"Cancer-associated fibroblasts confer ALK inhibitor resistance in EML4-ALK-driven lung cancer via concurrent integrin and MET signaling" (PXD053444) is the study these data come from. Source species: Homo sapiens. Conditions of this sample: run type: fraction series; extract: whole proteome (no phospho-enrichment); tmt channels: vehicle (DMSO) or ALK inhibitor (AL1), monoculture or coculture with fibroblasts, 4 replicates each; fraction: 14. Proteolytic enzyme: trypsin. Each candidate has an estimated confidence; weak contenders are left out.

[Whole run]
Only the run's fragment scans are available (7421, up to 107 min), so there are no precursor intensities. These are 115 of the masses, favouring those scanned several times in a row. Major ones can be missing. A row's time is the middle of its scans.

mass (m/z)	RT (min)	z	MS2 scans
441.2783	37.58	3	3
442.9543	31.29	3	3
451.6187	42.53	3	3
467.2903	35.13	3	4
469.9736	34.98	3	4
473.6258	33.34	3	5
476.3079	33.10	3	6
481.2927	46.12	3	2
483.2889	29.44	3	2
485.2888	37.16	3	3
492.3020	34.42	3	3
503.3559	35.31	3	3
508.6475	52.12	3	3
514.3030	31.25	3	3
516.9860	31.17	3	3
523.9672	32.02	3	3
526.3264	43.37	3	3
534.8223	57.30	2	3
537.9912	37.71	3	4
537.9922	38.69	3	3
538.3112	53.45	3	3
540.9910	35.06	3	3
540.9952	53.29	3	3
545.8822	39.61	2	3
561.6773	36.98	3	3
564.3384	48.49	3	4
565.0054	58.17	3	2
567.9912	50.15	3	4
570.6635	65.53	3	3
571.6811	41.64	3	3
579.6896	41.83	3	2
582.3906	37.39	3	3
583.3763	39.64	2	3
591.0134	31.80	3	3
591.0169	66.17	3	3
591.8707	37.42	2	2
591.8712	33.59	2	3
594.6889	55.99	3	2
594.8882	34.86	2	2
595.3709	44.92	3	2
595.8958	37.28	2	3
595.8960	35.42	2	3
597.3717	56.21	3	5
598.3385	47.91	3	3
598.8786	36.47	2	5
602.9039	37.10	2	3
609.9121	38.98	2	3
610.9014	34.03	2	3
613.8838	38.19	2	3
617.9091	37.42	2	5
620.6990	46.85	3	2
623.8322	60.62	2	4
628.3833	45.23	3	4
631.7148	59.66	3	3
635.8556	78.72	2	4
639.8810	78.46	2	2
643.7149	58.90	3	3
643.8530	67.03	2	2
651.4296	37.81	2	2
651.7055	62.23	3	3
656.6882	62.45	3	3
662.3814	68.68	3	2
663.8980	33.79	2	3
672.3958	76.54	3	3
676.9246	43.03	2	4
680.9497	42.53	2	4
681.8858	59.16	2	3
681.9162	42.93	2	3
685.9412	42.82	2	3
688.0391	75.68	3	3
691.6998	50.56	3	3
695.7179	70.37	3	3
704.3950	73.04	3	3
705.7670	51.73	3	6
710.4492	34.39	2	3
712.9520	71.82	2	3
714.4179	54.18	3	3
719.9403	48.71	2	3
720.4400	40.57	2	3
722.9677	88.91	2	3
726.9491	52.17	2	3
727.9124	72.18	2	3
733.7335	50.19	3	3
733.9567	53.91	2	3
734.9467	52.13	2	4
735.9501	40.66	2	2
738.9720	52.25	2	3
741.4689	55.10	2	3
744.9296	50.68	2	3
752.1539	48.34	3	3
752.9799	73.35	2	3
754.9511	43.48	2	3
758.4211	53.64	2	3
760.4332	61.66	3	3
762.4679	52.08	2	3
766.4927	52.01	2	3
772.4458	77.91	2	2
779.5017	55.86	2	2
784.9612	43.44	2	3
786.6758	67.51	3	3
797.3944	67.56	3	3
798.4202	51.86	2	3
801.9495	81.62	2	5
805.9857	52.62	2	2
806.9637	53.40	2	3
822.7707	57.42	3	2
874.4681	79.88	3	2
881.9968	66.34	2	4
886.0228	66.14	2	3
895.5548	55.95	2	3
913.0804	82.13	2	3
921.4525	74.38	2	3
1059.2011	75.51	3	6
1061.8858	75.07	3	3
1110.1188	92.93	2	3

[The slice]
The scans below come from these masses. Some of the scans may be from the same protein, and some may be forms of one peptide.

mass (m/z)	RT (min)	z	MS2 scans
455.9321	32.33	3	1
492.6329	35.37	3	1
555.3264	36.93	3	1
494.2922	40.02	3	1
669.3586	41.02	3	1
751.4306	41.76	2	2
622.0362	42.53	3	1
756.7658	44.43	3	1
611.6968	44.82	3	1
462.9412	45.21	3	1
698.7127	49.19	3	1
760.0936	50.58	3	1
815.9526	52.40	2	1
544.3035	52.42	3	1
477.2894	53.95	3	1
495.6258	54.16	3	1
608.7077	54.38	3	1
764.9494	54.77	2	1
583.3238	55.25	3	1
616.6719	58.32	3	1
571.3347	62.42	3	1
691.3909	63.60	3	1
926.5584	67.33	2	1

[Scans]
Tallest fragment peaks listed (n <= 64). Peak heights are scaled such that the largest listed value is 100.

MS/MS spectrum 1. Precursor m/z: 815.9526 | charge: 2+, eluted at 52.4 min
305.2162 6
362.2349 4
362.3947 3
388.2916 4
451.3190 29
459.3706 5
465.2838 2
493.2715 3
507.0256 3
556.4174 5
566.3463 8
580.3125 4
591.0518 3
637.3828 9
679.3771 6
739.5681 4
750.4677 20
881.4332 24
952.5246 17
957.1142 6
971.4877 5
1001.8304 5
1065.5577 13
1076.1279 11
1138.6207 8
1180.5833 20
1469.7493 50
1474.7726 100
Fragment ions:
| m/z | ion |
|---|---|
| 305.2162 | tag ion |
| 362.2349 | b1 |
| 451.3190 | y1 |
| 465.2838 | a2 |
| 493.2715 | b2 |
| 566.3463 | y2 |
| 580.3125 | b3 |
| 637.3828 | y3 |
| 679.3771 | b4 |
| 750.4677 | y4 |
| 881.4332 | b6 |
| 952.5246 | y6 |
| 1065.5577 | b8 |
| 1138.6207 | y8 |
| 1180.5833 | b9 |
Candidates, best first:
  (+304.21)-GMSVSDLADK(+304.21) - 99%
Source protein: MICOS complex subunit MIC60 (IMMT, Q16891)

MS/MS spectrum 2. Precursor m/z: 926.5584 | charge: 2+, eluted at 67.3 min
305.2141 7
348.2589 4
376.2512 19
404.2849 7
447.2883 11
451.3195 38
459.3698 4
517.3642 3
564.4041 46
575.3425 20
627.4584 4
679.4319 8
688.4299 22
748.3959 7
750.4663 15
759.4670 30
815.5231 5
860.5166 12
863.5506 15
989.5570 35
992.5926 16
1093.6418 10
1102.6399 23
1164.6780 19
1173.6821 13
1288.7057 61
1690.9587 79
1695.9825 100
Fragment ions:
| m/z | ion |
|---|---|
| 305.2141 | tag ion |
| 348.2589 | a1 |
| 376.2512 | b1 |
| 447.2883 | b2 |
| 451.3195 | y1 |
| 564.4041 | y2 |
| 575.3425 | b3 |
| 679.4319 | y3 |
| 688.4299 | b4 |
| 750.4663 | y4 |
| 759.4670 | b5 |
| 860.5166 | b6 |
| 863.5506 | y5 |
| 989.5570 | b7 |
| 992.5926 | y6 |
| 1093.6418 | y7 |
| 1102.6399 | b8 |
| 1164.6780 | y8 |
| 1173.6821 | b9 |
| 1288.7057 | b10 |
Candidates, best first:
  (+304.21)-AAQLATEIADIK(+304.21) - 99%
Source protein: Early endosome antigen 1 (EEA1, Q15075)

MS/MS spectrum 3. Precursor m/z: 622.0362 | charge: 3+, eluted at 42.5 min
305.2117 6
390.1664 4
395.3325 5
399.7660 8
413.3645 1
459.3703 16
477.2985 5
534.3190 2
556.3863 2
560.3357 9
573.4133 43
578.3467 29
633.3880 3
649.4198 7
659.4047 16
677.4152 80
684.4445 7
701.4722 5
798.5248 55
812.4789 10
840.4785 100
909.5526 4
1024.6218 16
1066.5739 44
Fragment ions: none made
Candidates, best first: unassigned

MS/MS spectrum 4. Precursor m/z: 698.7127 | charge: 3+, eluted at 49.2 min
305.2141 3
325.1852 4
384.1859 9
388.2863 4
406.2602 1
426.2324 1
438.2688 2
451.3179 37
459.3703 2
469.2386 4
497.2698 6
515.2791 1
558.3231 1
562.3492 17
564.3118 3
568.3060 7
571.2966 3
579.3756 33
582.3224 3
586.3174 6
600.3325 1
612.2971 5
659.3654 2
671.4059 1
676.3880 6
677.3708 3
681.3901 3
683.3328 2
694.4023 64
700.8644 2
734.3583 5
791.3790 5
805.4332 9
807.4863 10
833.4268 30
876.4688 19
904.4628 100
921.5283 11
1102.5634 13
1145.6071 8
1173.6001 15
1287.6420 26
Fragment ions:
| m/z | ion |
|---|---|
| 305.2141 | tag ion |
| 384.1859 | int(PTAN) |
| 451.3179 | y1 |
| 497.2698 | int(PTANL) |
| 562.3492 | y2-NH3 |
| 571.2966 | b4 |
| 579.3756 | y2 |
| 612.2971 | int(PTANLD) |
| 676.3880 | y3-H2O |
| 677.3708 | y3-NH3 |
| 694.4023 | y3 |
| 700.8644 | b12(2+) |
| 734.3583 | b5 |
| 805.4332 | a6 |
| 807.4863 | y4 |
| 833.4268 | b6 |
| 876.4688 | a7 |
| 904.4628 | b7 |
| 921.5283 | y5 |
| 1102.5634 | b9 |
| 1145.6071 | a10 |
| 1173.6001 | b10 |
| 1287.6420 | b11 |
Candidates, best first:
  IWRDYVAPTANLDQK(+304.21) - 99%
Source protein: Staphylococcal nuclease domain-containing protein 1 (SND1, Q7KZF4)

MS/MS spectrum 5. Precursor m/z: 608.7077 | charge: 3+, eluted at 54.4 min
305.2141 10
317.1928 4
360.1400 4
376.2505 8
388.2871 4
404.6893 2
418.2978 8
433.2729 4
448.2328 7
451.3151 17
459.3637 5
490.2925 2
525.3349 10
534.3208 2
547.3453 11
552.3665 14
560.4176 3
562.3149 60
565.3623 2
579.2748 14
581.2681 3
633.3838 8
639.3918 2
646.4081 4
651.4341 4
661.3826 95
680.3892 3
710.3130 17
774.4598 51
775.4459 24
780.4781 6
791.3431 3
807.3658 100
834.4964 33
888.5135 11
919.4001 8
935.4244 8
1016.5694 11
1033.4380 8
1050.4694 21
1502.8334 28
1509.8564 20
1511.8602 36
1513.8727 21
Fragment ions:
| m/z | ion |
|---|---|
| 305.2141 | tag ion |
| 418.2978 | b1 |
| 451.3151 | y1 |
| 525.3349 | y6(2+) |
| 547.3453 | b2 |
| 552.3665 | y2 |
| 639.3918 | y8(2+) |
| 646.4081 | b3 |
| 651.4341 | y3 |
| 775.4459 | b4 |
| 780.4781 | y4 |
Candidates, best first:
  (+304.21)-LEVELREVTK(+304.21) - 90%
Source protein: V-type proton ATPase 116 kDa subunit a 2 (ATP6V0A2, Q9Y487)

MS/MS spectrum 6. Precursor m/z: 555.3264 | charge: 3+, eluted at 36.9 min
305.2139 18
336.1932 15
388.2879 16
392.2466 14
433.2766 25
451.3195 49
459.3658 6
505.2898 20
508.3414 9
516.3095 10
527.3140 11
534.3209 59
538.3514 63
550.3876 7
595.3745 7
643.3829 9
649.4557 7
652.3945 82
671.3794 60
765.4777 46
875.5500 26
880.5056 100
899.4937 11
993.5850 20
Fragment ions:
| m/z | ion |
|---|---|
| 305.2139 | tag ion |
| 336.1932 | b3(2+) |
| 433.2766 | b1 |
| 451.3195 | y1 |
| 516.3095 | b2-H2O |
| 534.3209 | b2 |
| 538.3514 | y2 |
| 643.3829 | a3 |
| 652.3945 | y3 |
| 671.3794 | b3 |
| 765.4777 | y4 |
| 880.5056 | y5 |
| 899.4937 | b5 |
| 993.5850 | y6 |
Candidates, best first:
  (+304.21)-QTHIDINSK(+304.21) - 99%
Source protein: Erbin (ERBIN, Q96RT1)

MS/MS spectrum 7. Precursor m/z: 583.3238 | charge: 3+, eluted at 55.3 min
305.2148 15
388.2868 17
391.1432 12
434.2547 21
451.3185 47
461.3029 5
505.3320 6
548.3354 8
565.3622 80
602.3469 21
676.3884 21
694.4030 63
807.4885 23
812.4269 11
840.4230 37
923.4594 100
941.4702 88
Fragment ions:
| m/z | ion |
|---|---|
| 305.2148 | tag ion |
| 434.2547 | b1 |
| 451.3185 | y1 |
| 505.3320 | a2 |
| 548.3354 | y2-NH3 |
| 565.3622 | y2 |
| 676.3884 | y3-H2O |
| 694.4030 | y3 |
| 807.4885 | y4 |
| 812.4269 | a4 |
| 840.4230 | b4 |
| 923.4594 | b5-H2O |
| 941.4702 | b5 |
Candidates, best first:
  (+304.21)-EVC(+57.02)FTIENK(+304.21) - 99%
Source protein: Staphylococcal nuclease domain-containing protein 1 (SND1, Q7KZF4)

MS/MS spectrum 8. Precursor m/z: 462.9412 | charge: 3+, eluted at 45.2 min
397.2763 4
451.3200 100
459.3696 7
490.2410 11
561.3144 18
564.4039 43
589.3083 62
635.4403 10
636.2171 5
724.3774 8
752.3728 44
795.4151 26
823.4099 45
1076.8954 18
Fragment ions:
| m/z | ion |
|---|---|
| 451.3200 | y1 |
| 490.2410 | b4 |
| 561.3144 | a5 |
| 564.4039 | y2 |
| 589.3083 | b5 |
| 635.4403 | y3 |
| 724.3774 | a6 |
| 752.3728 | b6 |
| 795.4151 | a7 |
| 823.4099 | b7 |
Candidates, best first:
  RDAFVYAIK(+304.21) - 99%
Source protein: Transmembrane 9 superfamily member 3 (TM9SF3, Q9HD45)

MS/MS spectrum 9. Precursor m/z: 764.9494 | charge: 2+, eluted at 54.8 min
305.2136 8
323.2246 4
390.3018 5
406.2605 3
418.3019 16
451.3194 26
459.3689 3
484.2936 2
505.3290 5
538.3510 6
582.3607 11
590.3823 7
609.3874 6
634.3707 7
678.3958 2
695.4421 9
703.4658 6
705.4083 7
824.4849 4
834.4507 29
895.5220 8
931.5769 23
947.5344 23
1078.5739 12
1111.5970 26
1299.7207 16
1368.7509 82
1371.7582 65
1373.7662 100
Fragment ions:
| m/z | ion |
|---|---|
| 305.2136 | tag ion |
| 390.3018 | a1 |
| 418.3019 | b1 |
| 451.3194 | y1 |
| 505.3290 | b2 |
| 582.3607 | y2 |
| 634.3707 | b3 |
| 695.4421 | y3 |
| 705.4083 | b4 |
| 824.4849 | y4 |
| 834.4507 | b5 |
| 895.5220 | y5 |
| 947.5344 | b6 |
| 1078.5739 | b7 |
| 1111.5970 | y7 |
Candidates, best first:
  (+304.21)-LSEAELMK(+304.21) - 99%
Source protein: Optineurin (OPTN, Q96CV9)

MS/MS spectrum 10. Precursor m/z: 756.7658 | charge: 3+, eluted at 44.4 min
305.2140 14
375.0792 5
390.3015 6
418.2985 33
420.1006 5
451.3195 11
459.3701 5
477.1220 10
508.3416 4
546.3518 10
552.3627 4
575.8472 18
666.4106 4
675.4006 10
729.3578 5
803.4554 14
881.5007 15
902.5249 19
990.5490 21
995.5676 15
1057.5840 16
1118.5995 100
Fragment ions:
| m/z | ion |
|---|---|
| 305.2140 | tag ion |
| 390.3015 | a1 |
| 418.2985 | b1 |
| 451.3195 | y1 |
| 546.3518 | b2 |
| 552.3627 | y2 |
| 575.8472 | y7(2+) |
| 666.4106 | y3 |
| 675.4006 | b3 |
| 803.4554 | b4 |
| 881.5007 | y5 |
| 902.5249 | b5 |
| 1118.5995 | b7 |
Candidates, best first:
  (+304.21)-LQEQVTDLRSQNTK(+304.21) - 99%
Source protein: Nucleoprotein TPR (TPR, P12270)

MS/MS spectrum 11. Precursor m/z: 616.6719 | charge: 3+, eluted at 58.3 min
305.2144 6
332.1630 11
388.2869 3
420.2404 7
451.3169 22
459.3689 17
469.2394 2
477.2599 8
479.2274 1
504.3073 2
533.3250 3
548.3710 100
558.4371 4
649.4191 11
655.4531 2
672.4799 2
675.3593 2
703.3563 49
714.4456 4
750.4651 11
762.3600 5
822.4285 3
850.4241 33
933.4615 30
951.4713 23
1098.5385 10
Fragment ions:
| m/z | ion |
|---|---|
| 305.2144 | tag ion |
| 420.2404 | b1 |
| 451.3169 | y1 |
| 477.2599 | b2 |
| 548.3710 | y2 |
| 649.4191 | y3 |
| 675.3593 | a4 |
| 703.3563 | b4 |
| 750.4651 | y4 |
| 822.4285 | a5 |
| 850.4241 | b5 |
| 933.4615 | b6-H2O |
| 951.4713 | b6 |
| 1098.5385 | b7 |
Candidates, best first:
  (+304.21)-DGPEFTFTTPK(+304.21) - 99%
Source protein: Interleukin-6 receptor subunit beta (IL6ST, P40189)

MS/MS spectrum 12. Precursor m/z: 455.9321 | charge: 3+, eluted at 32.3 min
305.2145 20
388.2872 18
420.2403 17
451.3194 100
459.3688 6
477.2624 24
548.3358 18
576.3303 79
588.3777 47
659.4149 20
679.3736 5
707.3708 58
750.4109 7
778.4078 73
Fragment ions:
| m/z | ion |
|---|---|
| 305.2145 | tag ion |
| 420.2403 | b1 |
| 451.3194 | y1 |
| 477.2624 | b2 |
| 548.3358 | a3 |
| 576.3303 | b3 |
| 588.3777 | y2 |
| 659.4149 | y3 |
| 679.3736 | a4 |
| 707.3708 | b4 |
| 750.4109 | a5 |
| 778.4078 | b5 |
Candidates, best first:
  (+304.21)-DGVMAHK(+304.21) - 99%
Source protein: Ubiquitin carboxyl-terminal hydrolase 9X (USP9X, Q93008) (or a close relative)

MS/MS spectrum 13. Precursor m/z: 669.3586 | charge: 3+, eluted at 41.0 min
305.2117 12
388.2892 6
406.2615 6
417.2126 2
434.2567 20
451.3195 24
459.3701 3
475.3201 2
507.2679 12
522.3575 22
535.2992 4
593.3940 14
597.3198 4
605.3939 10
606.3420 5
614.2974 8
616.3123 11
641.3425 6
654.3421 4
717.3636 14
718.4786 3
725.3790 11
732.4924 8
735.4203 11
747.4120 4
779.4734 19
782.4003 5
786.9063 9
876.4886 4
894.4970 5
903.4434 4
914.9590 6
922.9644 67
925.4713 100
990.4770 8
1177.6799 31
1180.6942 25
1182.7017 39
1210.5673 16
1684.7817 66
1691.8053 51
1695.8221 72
Fragment ions:
| m/z | ion |
|---|---|
| 305.2117 | tag ion |
| 406.2615 | a1 |
| 434.2567 | b1 |
| 451.3195 | y1 |
| 522.3575 | y2 |
| 593.3940 | y3 |
| 597.3198 | b2 |
| 614.2974 | b9(2+) |
| 641.3425 | y9(2+) |
| 654.3421 | b3 |
| 725.3790 | b4 |
| 779.4734 | y4 |
| 782.4003 | b5 |
| 786.9063 | y12(2+) |
| 876.4886 | y5-H2O |
| 894.4970 | y5 |
| 1210.5673 | b9-NH3 |
Candidates, best first:
  (+304.21)-EYGAGSSRDWAAK(+304.21) - 99%
Source protein: Cytoplasmic aconitate hydratase (ACO1, P21399)

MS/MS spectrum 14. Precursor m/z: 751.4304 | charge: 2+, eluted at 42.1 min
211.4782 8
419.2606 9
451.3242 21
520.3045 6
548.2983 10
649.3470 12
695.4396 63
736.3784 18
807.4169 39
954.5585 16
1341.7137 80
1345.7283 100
Fragment ions:
| m/z | ion |
|---|---|
| 419.2606 | b1 |
| 451.3242 | y1 |
| 520.3045 | a2 |
| 548.2983 | b2 |
| 649.3470 | b3 |
| 695.4396 | y3 |
| 736.3784 | b4 |
| 807.4169 | b5 |
| 954.5585 | y6 |
Candidates, best first:
  (+304.21)-NETSAPFK(+304.21) - 99%
Source protein: Bifunctional glutamate/proline--tRNA ligase (EPRS1, P07814)

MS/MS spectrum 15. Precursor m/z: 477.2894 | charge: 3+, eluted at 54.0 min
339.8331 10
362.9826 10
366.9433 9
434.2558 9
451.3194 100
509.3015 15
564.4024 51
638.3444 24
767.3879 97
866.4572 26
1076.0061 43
Fragment ions:
| m/z | ion |
|---|---|
| 451.3194 | y1 |
| 509.3015 | b2 |
| 564.4024 | y2 |
| 638.3444 | b3 |
| 767.3879 | b4 |
| 866.4572 | b5 |
Candidates, best first:
  (+304.21)-GFEEVIK(+304.21) - 99%
Source protein: Mitochondrial import receptor subunit TOM70 (TOMM70, O94826)

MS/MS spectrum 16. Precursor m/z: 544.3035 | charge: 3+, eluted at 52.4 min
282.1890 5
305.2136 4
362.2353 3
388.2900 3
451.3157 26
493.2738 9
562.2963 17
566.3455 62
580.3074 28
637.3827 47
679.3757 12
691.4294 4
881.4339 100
The same neutral mass as scan 1, at another charge and at about the same time. The peaks in common include that scan's b1, b2, b3, b4, b6, y1, y2 and y3.
Fragment ions:
| m/z | ion |
|---|---|
| 305.2136 | tag ion |
| 362.2353 | b1 |
| 451.3157 | y1 |
| 493.2738 | b2 |
| 562.2963 | b3-H2O |
| 566.3455 | y2 |
| 580.3074 | b3 |
| 637.3827 | y3 |
| 679.3757 | b4 |
| 881.4339 | b6 |
Candidates, best first:
  (+304.21)-GMSVSDLADK(+304.21) - 99%
Source protein: MICOS complex subunit MIC60 (IMMT, Q16891)

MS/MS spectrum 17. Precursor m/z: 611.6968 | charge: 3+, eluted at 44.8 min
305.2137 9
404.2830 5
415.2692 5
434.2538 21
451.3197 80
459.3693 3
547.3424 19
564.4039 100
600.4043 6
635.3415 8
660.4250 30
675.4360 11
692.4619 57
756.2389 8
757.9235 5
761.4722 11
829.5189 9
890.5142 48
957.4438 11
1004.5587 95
Fragment ions:
| m/z | ion |
|---|---|
| 305.2137 | tag ion |
| 434.2538 | b1 |
| 451.3197 | y1 |
| 547.3424 | b2 |
| 564.4039 | y2 |
| 635.3415 | b8(2+) |
| 660.4250 | b3 |
| 675.4360 | y3-NH3 |
| 692.4619 | y3 |
| 761.4722 | b4 |
| 829.5189 | y4 |
| 890.5142 | b5 |
| 1004.5587 | b6 |
Candidates, best first:
  (+304.21)-ELLTENHQLK(+304.21) - 99%
Source protein: Optineurin (OPTN, Q96CV9)

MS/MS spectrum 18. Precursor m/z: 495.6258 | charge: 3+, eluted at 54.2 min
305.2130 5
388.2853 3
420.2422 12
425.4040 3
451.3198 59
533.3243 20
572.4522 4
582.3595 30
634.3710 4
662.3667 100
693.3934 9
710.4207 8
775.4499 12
Fragment ions:
| m/z | ion |
|---|---|
| 305.2130 | tag ion |
| 420.2422 | b1 |
| 451.3198 | y1 |
| 533.3243 | b2 |
| 582.3595 | y2 |
| 634.3710 | a3 |
| 662.3667 | b3 |
| 693.3934 | y3-NH3 |
| 710.4207 | y3 |
| 775.4499 | b4 |
Candidates, best first:
  (+304.21)-DLEIQMK(+304.21) - 99%
Source protein: ADP-ribosylation factor GTPase-activating protein 3 (ARFGAP3, Q9NP61)

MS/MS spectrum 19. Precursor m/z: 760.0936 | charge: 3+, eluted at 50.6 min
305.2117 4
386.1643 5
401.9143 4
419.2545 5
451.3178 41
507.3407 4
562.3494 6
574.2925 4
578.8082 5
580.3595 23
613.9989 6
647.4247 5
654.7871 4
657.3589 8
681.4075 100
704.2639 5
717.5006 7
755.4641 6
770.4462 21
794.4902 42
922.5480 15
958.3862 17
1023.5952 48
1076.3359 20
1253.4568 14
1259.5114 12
Fragment ions:
| m/z | ion |
|---|---|
| 305.2117 | tag ion |
| 386.1643 | int(QEQ) |
| 419.2545 | b1 |
| 451.3178 | y1 |
| 562.3494 | y2-H2O |
| 580.3595 | y2 |
| 657.3589 | b3 |
| 681.4075 | y3 |
| 770.4462 | b4 |
| 794.4902 | y4 |
| 922.5480 | y5 |
| 1023.5952 | y6 |
Candidates, best first:
  (+304.21)-NHTLQEQVTQLTEK(+304.21) isolated at M+1 - 95%
Source protein: Early endosome antigen 1 (EEA1, Q15075)

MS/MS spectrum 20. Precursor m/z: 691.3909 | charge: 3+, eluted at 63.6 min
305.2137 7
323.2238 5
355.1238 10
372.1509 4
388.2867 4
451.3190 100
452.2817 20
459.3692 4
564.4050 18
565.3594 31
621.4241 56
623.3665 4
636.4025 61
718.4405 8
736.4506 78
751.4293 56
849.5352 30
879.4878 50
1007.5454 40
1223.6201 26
Fragment ions:
| m/z | ion |
|---|---|
| 305.2137 | tag ion |
| 372.1509 | int(DQQ) |
| 451.3190 | y1 |
| 452.2817 | b1 |
| 564.4050 | y2 |
| 621.4241 | y3 |
| 636.4025 | b3 |
| 718.4405 | y4-H2O |
| 736.4506 | y4 |
| 751.4293 | b4 |
| 849.5352 | y5 |
| 879.4878 | b5 |
| 1007.5454 | b6 |
| 1223.6201 | b8 |
Candidates, best first:
  (+304.21)-FLADQQSEIDGLK(+304.21) - 99%
Source protein: Nucleoprotein TPR (TPR, P12270)

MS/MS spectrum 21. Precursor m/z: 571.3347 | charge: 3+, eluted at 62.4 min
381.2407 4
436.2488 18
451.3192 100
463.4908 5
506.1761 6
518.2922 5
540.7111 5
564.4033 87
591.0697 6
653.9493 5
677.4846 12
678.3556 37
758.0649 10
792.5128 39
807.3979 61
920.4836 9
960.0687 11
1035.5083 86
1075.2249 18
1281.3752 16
Fragment ions:
| m/z | ion |
|---|---|
| 451.3192 | y1 |
| 564.4033 | y2 |
| 677.4846 | y3 |
| 678.3556 | b3 |
| 792.5128 | y4 |
| 807.3979 | b4 |
| 920.4836 | b5 |
| 1035.5083 | b6 |
Candidates, best first:
  (+304.21)-MQNELDILK(+304.21) - 99%
Source protein: Isoform 4 of Inhibitor of nuclear factor kappa-B kinase-interacting protein (IKBIP, Q70UQ0-4)

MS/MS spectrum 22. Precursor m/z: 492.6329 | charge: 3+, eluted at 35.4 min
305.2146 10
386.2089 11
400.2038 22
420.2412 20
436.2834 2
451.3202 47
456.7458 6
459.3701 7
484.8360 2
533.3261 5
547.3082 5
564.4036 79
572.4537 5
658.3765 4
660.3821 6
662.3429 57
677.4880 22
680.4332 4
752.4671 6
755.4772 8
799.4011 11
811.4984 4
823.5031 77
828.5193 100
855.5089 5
Fragment ions:
| m/z | ion |
|---|---|
| 305.2146 | tag ion |
| 400.2038 | b4(2+) |
| 451.3202 | y1 |
| 456.7458 | b5(2+) |
| 564.4036 | y2 |
| 662.3429 | b3 |
| 677.4880 | y3 |
| 799.4011 | b4 |
Candidates, best first:
  (+304.21)-NQDHLLK(+304.21) - 98%
Source protein: Rapamycin-insensitive companion of mTOR (RICTOR, Q6R327)

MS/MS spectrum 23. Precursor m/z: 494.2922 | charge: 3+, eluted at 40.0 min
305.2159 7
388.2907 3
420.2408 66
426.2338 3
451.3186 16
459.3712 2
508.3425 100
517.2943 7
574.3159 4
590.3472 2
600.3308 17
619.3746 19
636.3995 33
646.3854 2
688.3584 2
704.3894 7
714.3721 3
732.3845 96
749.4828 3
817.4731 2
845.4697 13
Fragment ions:
| m/z | ion |
|---|---|
| 305.2159 | tag ion |
| 420.2408 | b1 |
| 426.2338 | int(PTNL) |
| 451.3186 | y1 |
| 508.3425 | y2 |
| 517.2943 | b2 |
| 590.3472 | a3 |
| 600.3308 | b3-H2O |
| 619.3746 | y3-NH3 |
| 636.3995 | y3 |
| 704.3894 | a4 |
| 714.3721 | b4-H2O |
| 732.3845 | b4 |
| 749.4828 | y4 |
| 817.4731 | a5 |
| 845.4697 | b5 |
Candidates, best first:
  (+304.21)-DPTNLQGK(+304.21) - 95%
Source protein: Spectrin alpha chain, non-erythrocytic 1 (SPTAN1, Q13813) (or a close relative)

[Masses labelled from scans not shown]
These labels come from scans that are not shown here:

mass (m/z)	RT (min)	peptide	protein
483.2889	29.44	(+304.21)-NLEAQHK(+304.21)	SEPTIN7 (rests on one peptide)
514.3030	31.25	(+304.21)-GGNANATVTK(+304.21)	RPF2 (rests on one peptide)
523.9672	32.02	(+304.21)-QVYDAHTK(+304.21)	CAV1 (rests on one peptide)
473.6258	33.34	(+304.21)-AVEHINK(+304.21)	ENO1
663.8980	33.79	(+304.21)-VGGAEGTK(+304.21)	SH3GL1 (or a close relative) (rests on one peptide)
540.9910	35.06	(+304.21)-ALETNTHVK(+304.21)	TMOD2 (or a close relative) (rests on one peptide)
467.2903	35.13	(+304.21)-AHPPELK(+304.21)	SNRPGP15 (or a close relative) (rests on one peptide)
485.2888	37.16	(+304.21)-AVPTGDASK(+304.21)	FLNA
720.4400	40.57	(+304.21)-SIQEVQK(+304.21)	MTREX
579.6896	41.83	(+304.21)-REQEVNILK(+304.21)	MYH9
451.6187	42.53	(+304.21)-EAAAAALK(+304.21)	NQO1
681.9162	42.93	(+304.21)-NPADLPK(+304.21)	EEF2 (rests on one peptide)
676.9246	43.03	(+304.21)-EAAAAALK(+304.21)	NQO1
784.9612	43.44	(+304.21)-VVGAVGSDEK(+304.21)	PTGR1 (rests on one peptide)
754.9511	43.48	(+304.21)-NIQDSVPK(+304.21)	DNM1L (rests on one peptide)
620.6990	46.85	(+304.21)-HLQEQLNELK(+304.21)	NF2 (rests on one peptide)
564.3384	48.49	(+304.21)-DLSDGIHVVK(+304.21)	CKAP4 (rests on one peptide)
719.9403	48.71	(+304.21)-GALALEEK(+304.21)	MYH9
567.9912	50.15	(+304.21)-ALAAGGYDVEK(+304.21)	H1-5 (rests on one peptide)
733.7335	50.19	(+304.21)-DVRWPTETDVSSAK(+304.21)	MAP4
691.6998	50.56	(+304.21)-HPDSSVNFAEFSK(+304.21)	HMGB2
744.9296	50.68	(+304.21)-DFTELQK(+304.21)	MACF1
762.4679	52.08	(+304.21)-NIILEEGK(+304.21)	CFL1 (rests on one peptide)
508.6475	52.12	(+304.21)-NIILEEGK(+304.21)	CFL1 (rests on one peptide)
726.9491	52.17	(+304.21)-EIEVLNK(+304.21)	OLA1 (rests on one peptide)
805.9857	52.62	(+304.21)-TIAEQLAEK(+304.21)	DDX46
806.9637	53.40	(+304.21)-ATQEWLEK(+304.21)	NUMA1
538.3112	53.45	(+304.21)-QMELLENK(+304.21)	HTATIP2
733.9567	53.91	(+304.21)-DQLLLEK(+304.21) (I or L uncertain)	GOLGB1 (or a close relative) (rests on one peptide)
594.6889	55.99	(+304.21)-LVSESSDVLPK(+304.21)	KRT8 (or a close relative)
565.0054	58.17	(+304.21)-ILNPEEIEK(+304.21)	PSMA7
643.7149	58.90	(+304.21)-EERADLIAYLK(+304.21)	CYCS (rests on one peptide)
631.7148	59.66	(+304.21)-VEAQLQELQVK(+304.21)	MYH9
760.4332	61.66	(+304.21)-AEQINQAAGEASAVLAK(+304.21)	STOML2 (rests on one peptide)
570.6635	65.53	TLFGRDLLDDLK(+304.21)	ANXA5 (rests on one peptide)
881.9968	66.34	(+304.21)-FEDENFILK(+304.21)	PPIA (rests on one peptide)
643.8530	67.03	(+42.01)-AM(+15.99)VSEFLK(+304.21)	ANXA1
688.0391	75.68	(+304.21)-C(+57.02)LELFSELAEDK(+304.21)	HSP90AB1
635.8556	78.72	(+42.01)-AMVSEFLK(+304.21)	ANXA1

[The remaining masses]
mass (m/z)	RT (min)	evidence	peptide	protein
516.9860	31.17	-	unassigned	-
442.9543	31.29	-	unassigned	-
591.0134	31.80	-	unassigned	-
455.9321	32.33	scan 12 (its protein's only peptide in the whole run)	(+304.21)-DGVMAHK(+304.21)	USP9X (or a close relative) (rests on one peptide)
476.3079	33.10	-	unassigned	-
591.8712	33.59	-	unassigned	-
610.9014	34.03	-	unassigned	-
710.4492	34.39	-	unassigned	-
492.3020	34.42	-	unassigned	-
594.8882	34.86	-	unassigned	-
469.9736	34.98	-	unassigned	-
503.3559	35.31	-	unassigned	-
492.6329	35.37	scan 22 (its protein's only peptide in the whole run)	(+304.21)-NQDHLLK(+304.21)	RICTOR (rests on one peptide)
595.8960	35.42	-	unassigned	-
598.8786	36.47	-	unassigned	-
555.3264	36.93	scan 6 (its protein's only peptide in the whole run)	(+304.21)-QTHIDINSK(+304.21)	ERBIN (rests on one peptide)
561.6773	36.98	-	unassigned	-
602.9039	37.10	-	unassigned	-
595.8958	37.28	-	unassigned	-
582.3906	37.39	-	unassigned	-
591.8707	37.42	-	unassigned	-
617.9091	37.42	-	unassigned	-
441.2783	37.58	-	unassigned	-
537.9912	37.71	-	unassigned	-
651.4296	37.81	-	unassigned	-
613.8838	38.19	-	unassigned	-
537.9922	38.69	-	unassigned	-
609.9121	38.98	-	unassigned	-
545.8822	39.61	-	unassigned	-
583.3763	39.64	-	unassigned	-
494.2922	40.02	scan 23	(+304.21)-DPTNLQGK(+304.21)	SPTAN1 (or a close relative)
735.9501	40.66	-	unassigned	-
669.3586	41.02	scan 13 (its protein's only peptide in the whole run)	(+304.21)-EYGAGSSRDWAAK(+304.21)	ACO1 (rests on one peptide)
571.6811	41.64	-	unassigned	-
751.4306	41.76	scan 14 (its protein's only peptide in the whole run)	(+304.21)-NETSAPFK(+304.21)	EPRS1 (rests on one peptide)
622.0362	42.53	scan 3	unassigned	-
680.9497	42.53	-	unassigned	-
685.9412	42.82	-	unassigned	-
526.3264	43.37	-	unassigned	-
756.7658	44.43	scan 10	(+304.21)-LQEQVTDLRSQNTK(+304.21)	TPR
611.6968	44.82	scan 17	(+304.21)-ELLTENHQLK(+304.21)	OPTN
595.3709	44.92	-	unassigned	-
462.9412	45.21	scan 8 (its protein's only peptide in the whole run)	RDAFVYAIK(+304.21)	TM9SF3 (rests on one peptide)
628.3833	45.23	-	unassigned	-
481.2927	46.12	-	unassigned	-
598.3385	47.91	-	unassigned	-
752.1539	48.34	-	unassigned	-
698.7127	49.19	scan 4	IWRDYVAPTANLDQK(+304.21)	SND1
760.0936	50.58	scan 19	(+304.21)-NHTLQEQVTQLTEK(+304.21) isolated at M+1	EEA1
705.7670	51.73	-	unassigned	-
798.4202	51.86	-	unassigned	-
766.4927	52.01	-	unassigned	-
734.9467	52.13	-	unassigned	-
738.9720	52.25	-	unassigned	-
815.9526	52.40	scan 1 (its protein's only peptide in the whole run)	(+304.21)-GMSVSDLADK(+304.21)	IMMT (rests on one peptide)
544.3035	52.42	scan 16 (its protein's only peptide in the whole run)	(+304.21)-GMSVSDLADK(+304.21)	IMMT (rests on one peptide)
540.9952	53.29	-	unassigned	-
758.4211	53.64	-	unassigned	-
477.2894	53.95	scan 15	(+304.21)-GFEEVIK(+304.21)	TOMM70
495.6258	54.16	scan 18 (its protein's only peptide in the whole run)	(+304.21)-DLEIQMK(+304.21)	ARFGAP3 (rests on one peptide)
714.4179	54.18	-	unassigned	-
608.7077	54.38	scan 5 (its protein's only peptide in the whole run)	(+304.21)-LEVELREVTK(+304.21)	ATP6V0A2 (rests on one peptide)
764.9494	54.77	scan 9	(+304.21)-LSEAELMK(+304.21)	OPTN
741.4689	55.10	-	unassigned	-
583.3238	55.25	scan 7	(+304.21)-EVC(+57.02)FTIENK(+304.21)	SND1
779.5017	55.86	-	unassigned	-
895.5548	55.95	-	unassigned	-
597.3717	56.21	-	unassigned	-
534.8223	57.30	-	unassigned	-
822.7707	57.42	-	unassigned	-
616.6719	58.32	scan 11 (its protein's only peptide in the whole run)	(+304.21)-DGPEFTFTTPK(+304.21)	IL6ST (rests on one peptide)
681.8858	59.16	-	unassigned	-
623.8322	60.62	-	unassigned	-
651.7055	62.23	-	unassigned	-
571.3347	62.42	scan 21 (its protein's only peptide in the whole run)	(+304.21)-MQNELDILK(+304.21)	IKBIP (rests on one peptide)
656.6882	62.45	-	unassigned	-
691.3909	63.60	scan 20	(+304.21)-FLADQQSEIDGLK(+304.21)	TPR
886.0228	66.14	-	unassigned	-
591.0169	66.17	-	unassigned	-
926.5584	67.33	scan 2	(+304.21)-AAQLATEIADIK(+304.21)	EEA1
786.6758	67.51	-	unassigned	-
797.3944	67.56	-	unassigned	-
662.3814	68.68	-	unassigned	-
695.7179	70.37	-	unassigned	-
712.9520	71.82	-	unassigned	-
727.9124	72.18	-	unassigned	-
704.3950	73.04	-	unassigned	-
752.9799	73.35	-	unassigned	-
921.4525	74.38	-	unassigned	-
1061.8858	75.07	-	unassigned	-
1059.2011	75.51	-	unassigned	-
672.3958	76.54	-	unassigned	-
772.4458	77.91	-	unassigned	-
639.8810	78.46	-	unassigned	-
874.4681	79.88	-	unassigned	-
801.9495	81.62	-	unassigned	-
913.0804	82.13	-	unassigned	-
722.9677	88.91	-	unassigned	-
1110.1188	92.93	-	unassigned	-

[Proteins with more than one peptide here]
- Scans 2 and 19: 2 peptides of Early endosome antigen 1 (EEA1, Q15075). These scans cover residues 165-176 and 570-583 of its 1411 residues.
- Scans 4 and 7: 2 peptides of Staphylococcal nuclease domain-containing protein 1 (SND1, Q7KZF4). These scans cover residues 94-102 and 325-339 of its 910 residues.
- Scans 9 and 17: 2 peptides of Optineurin (OPTN, Q96CV9). These scans cover residues 46-55 and 320-327 of its 577 residues.
- Scans 10 and 20: 2 peptides of Nucleoprotein TPR (TPR, P12270). These scans cover residues 28-40 and 700-713 of its 2363 residues.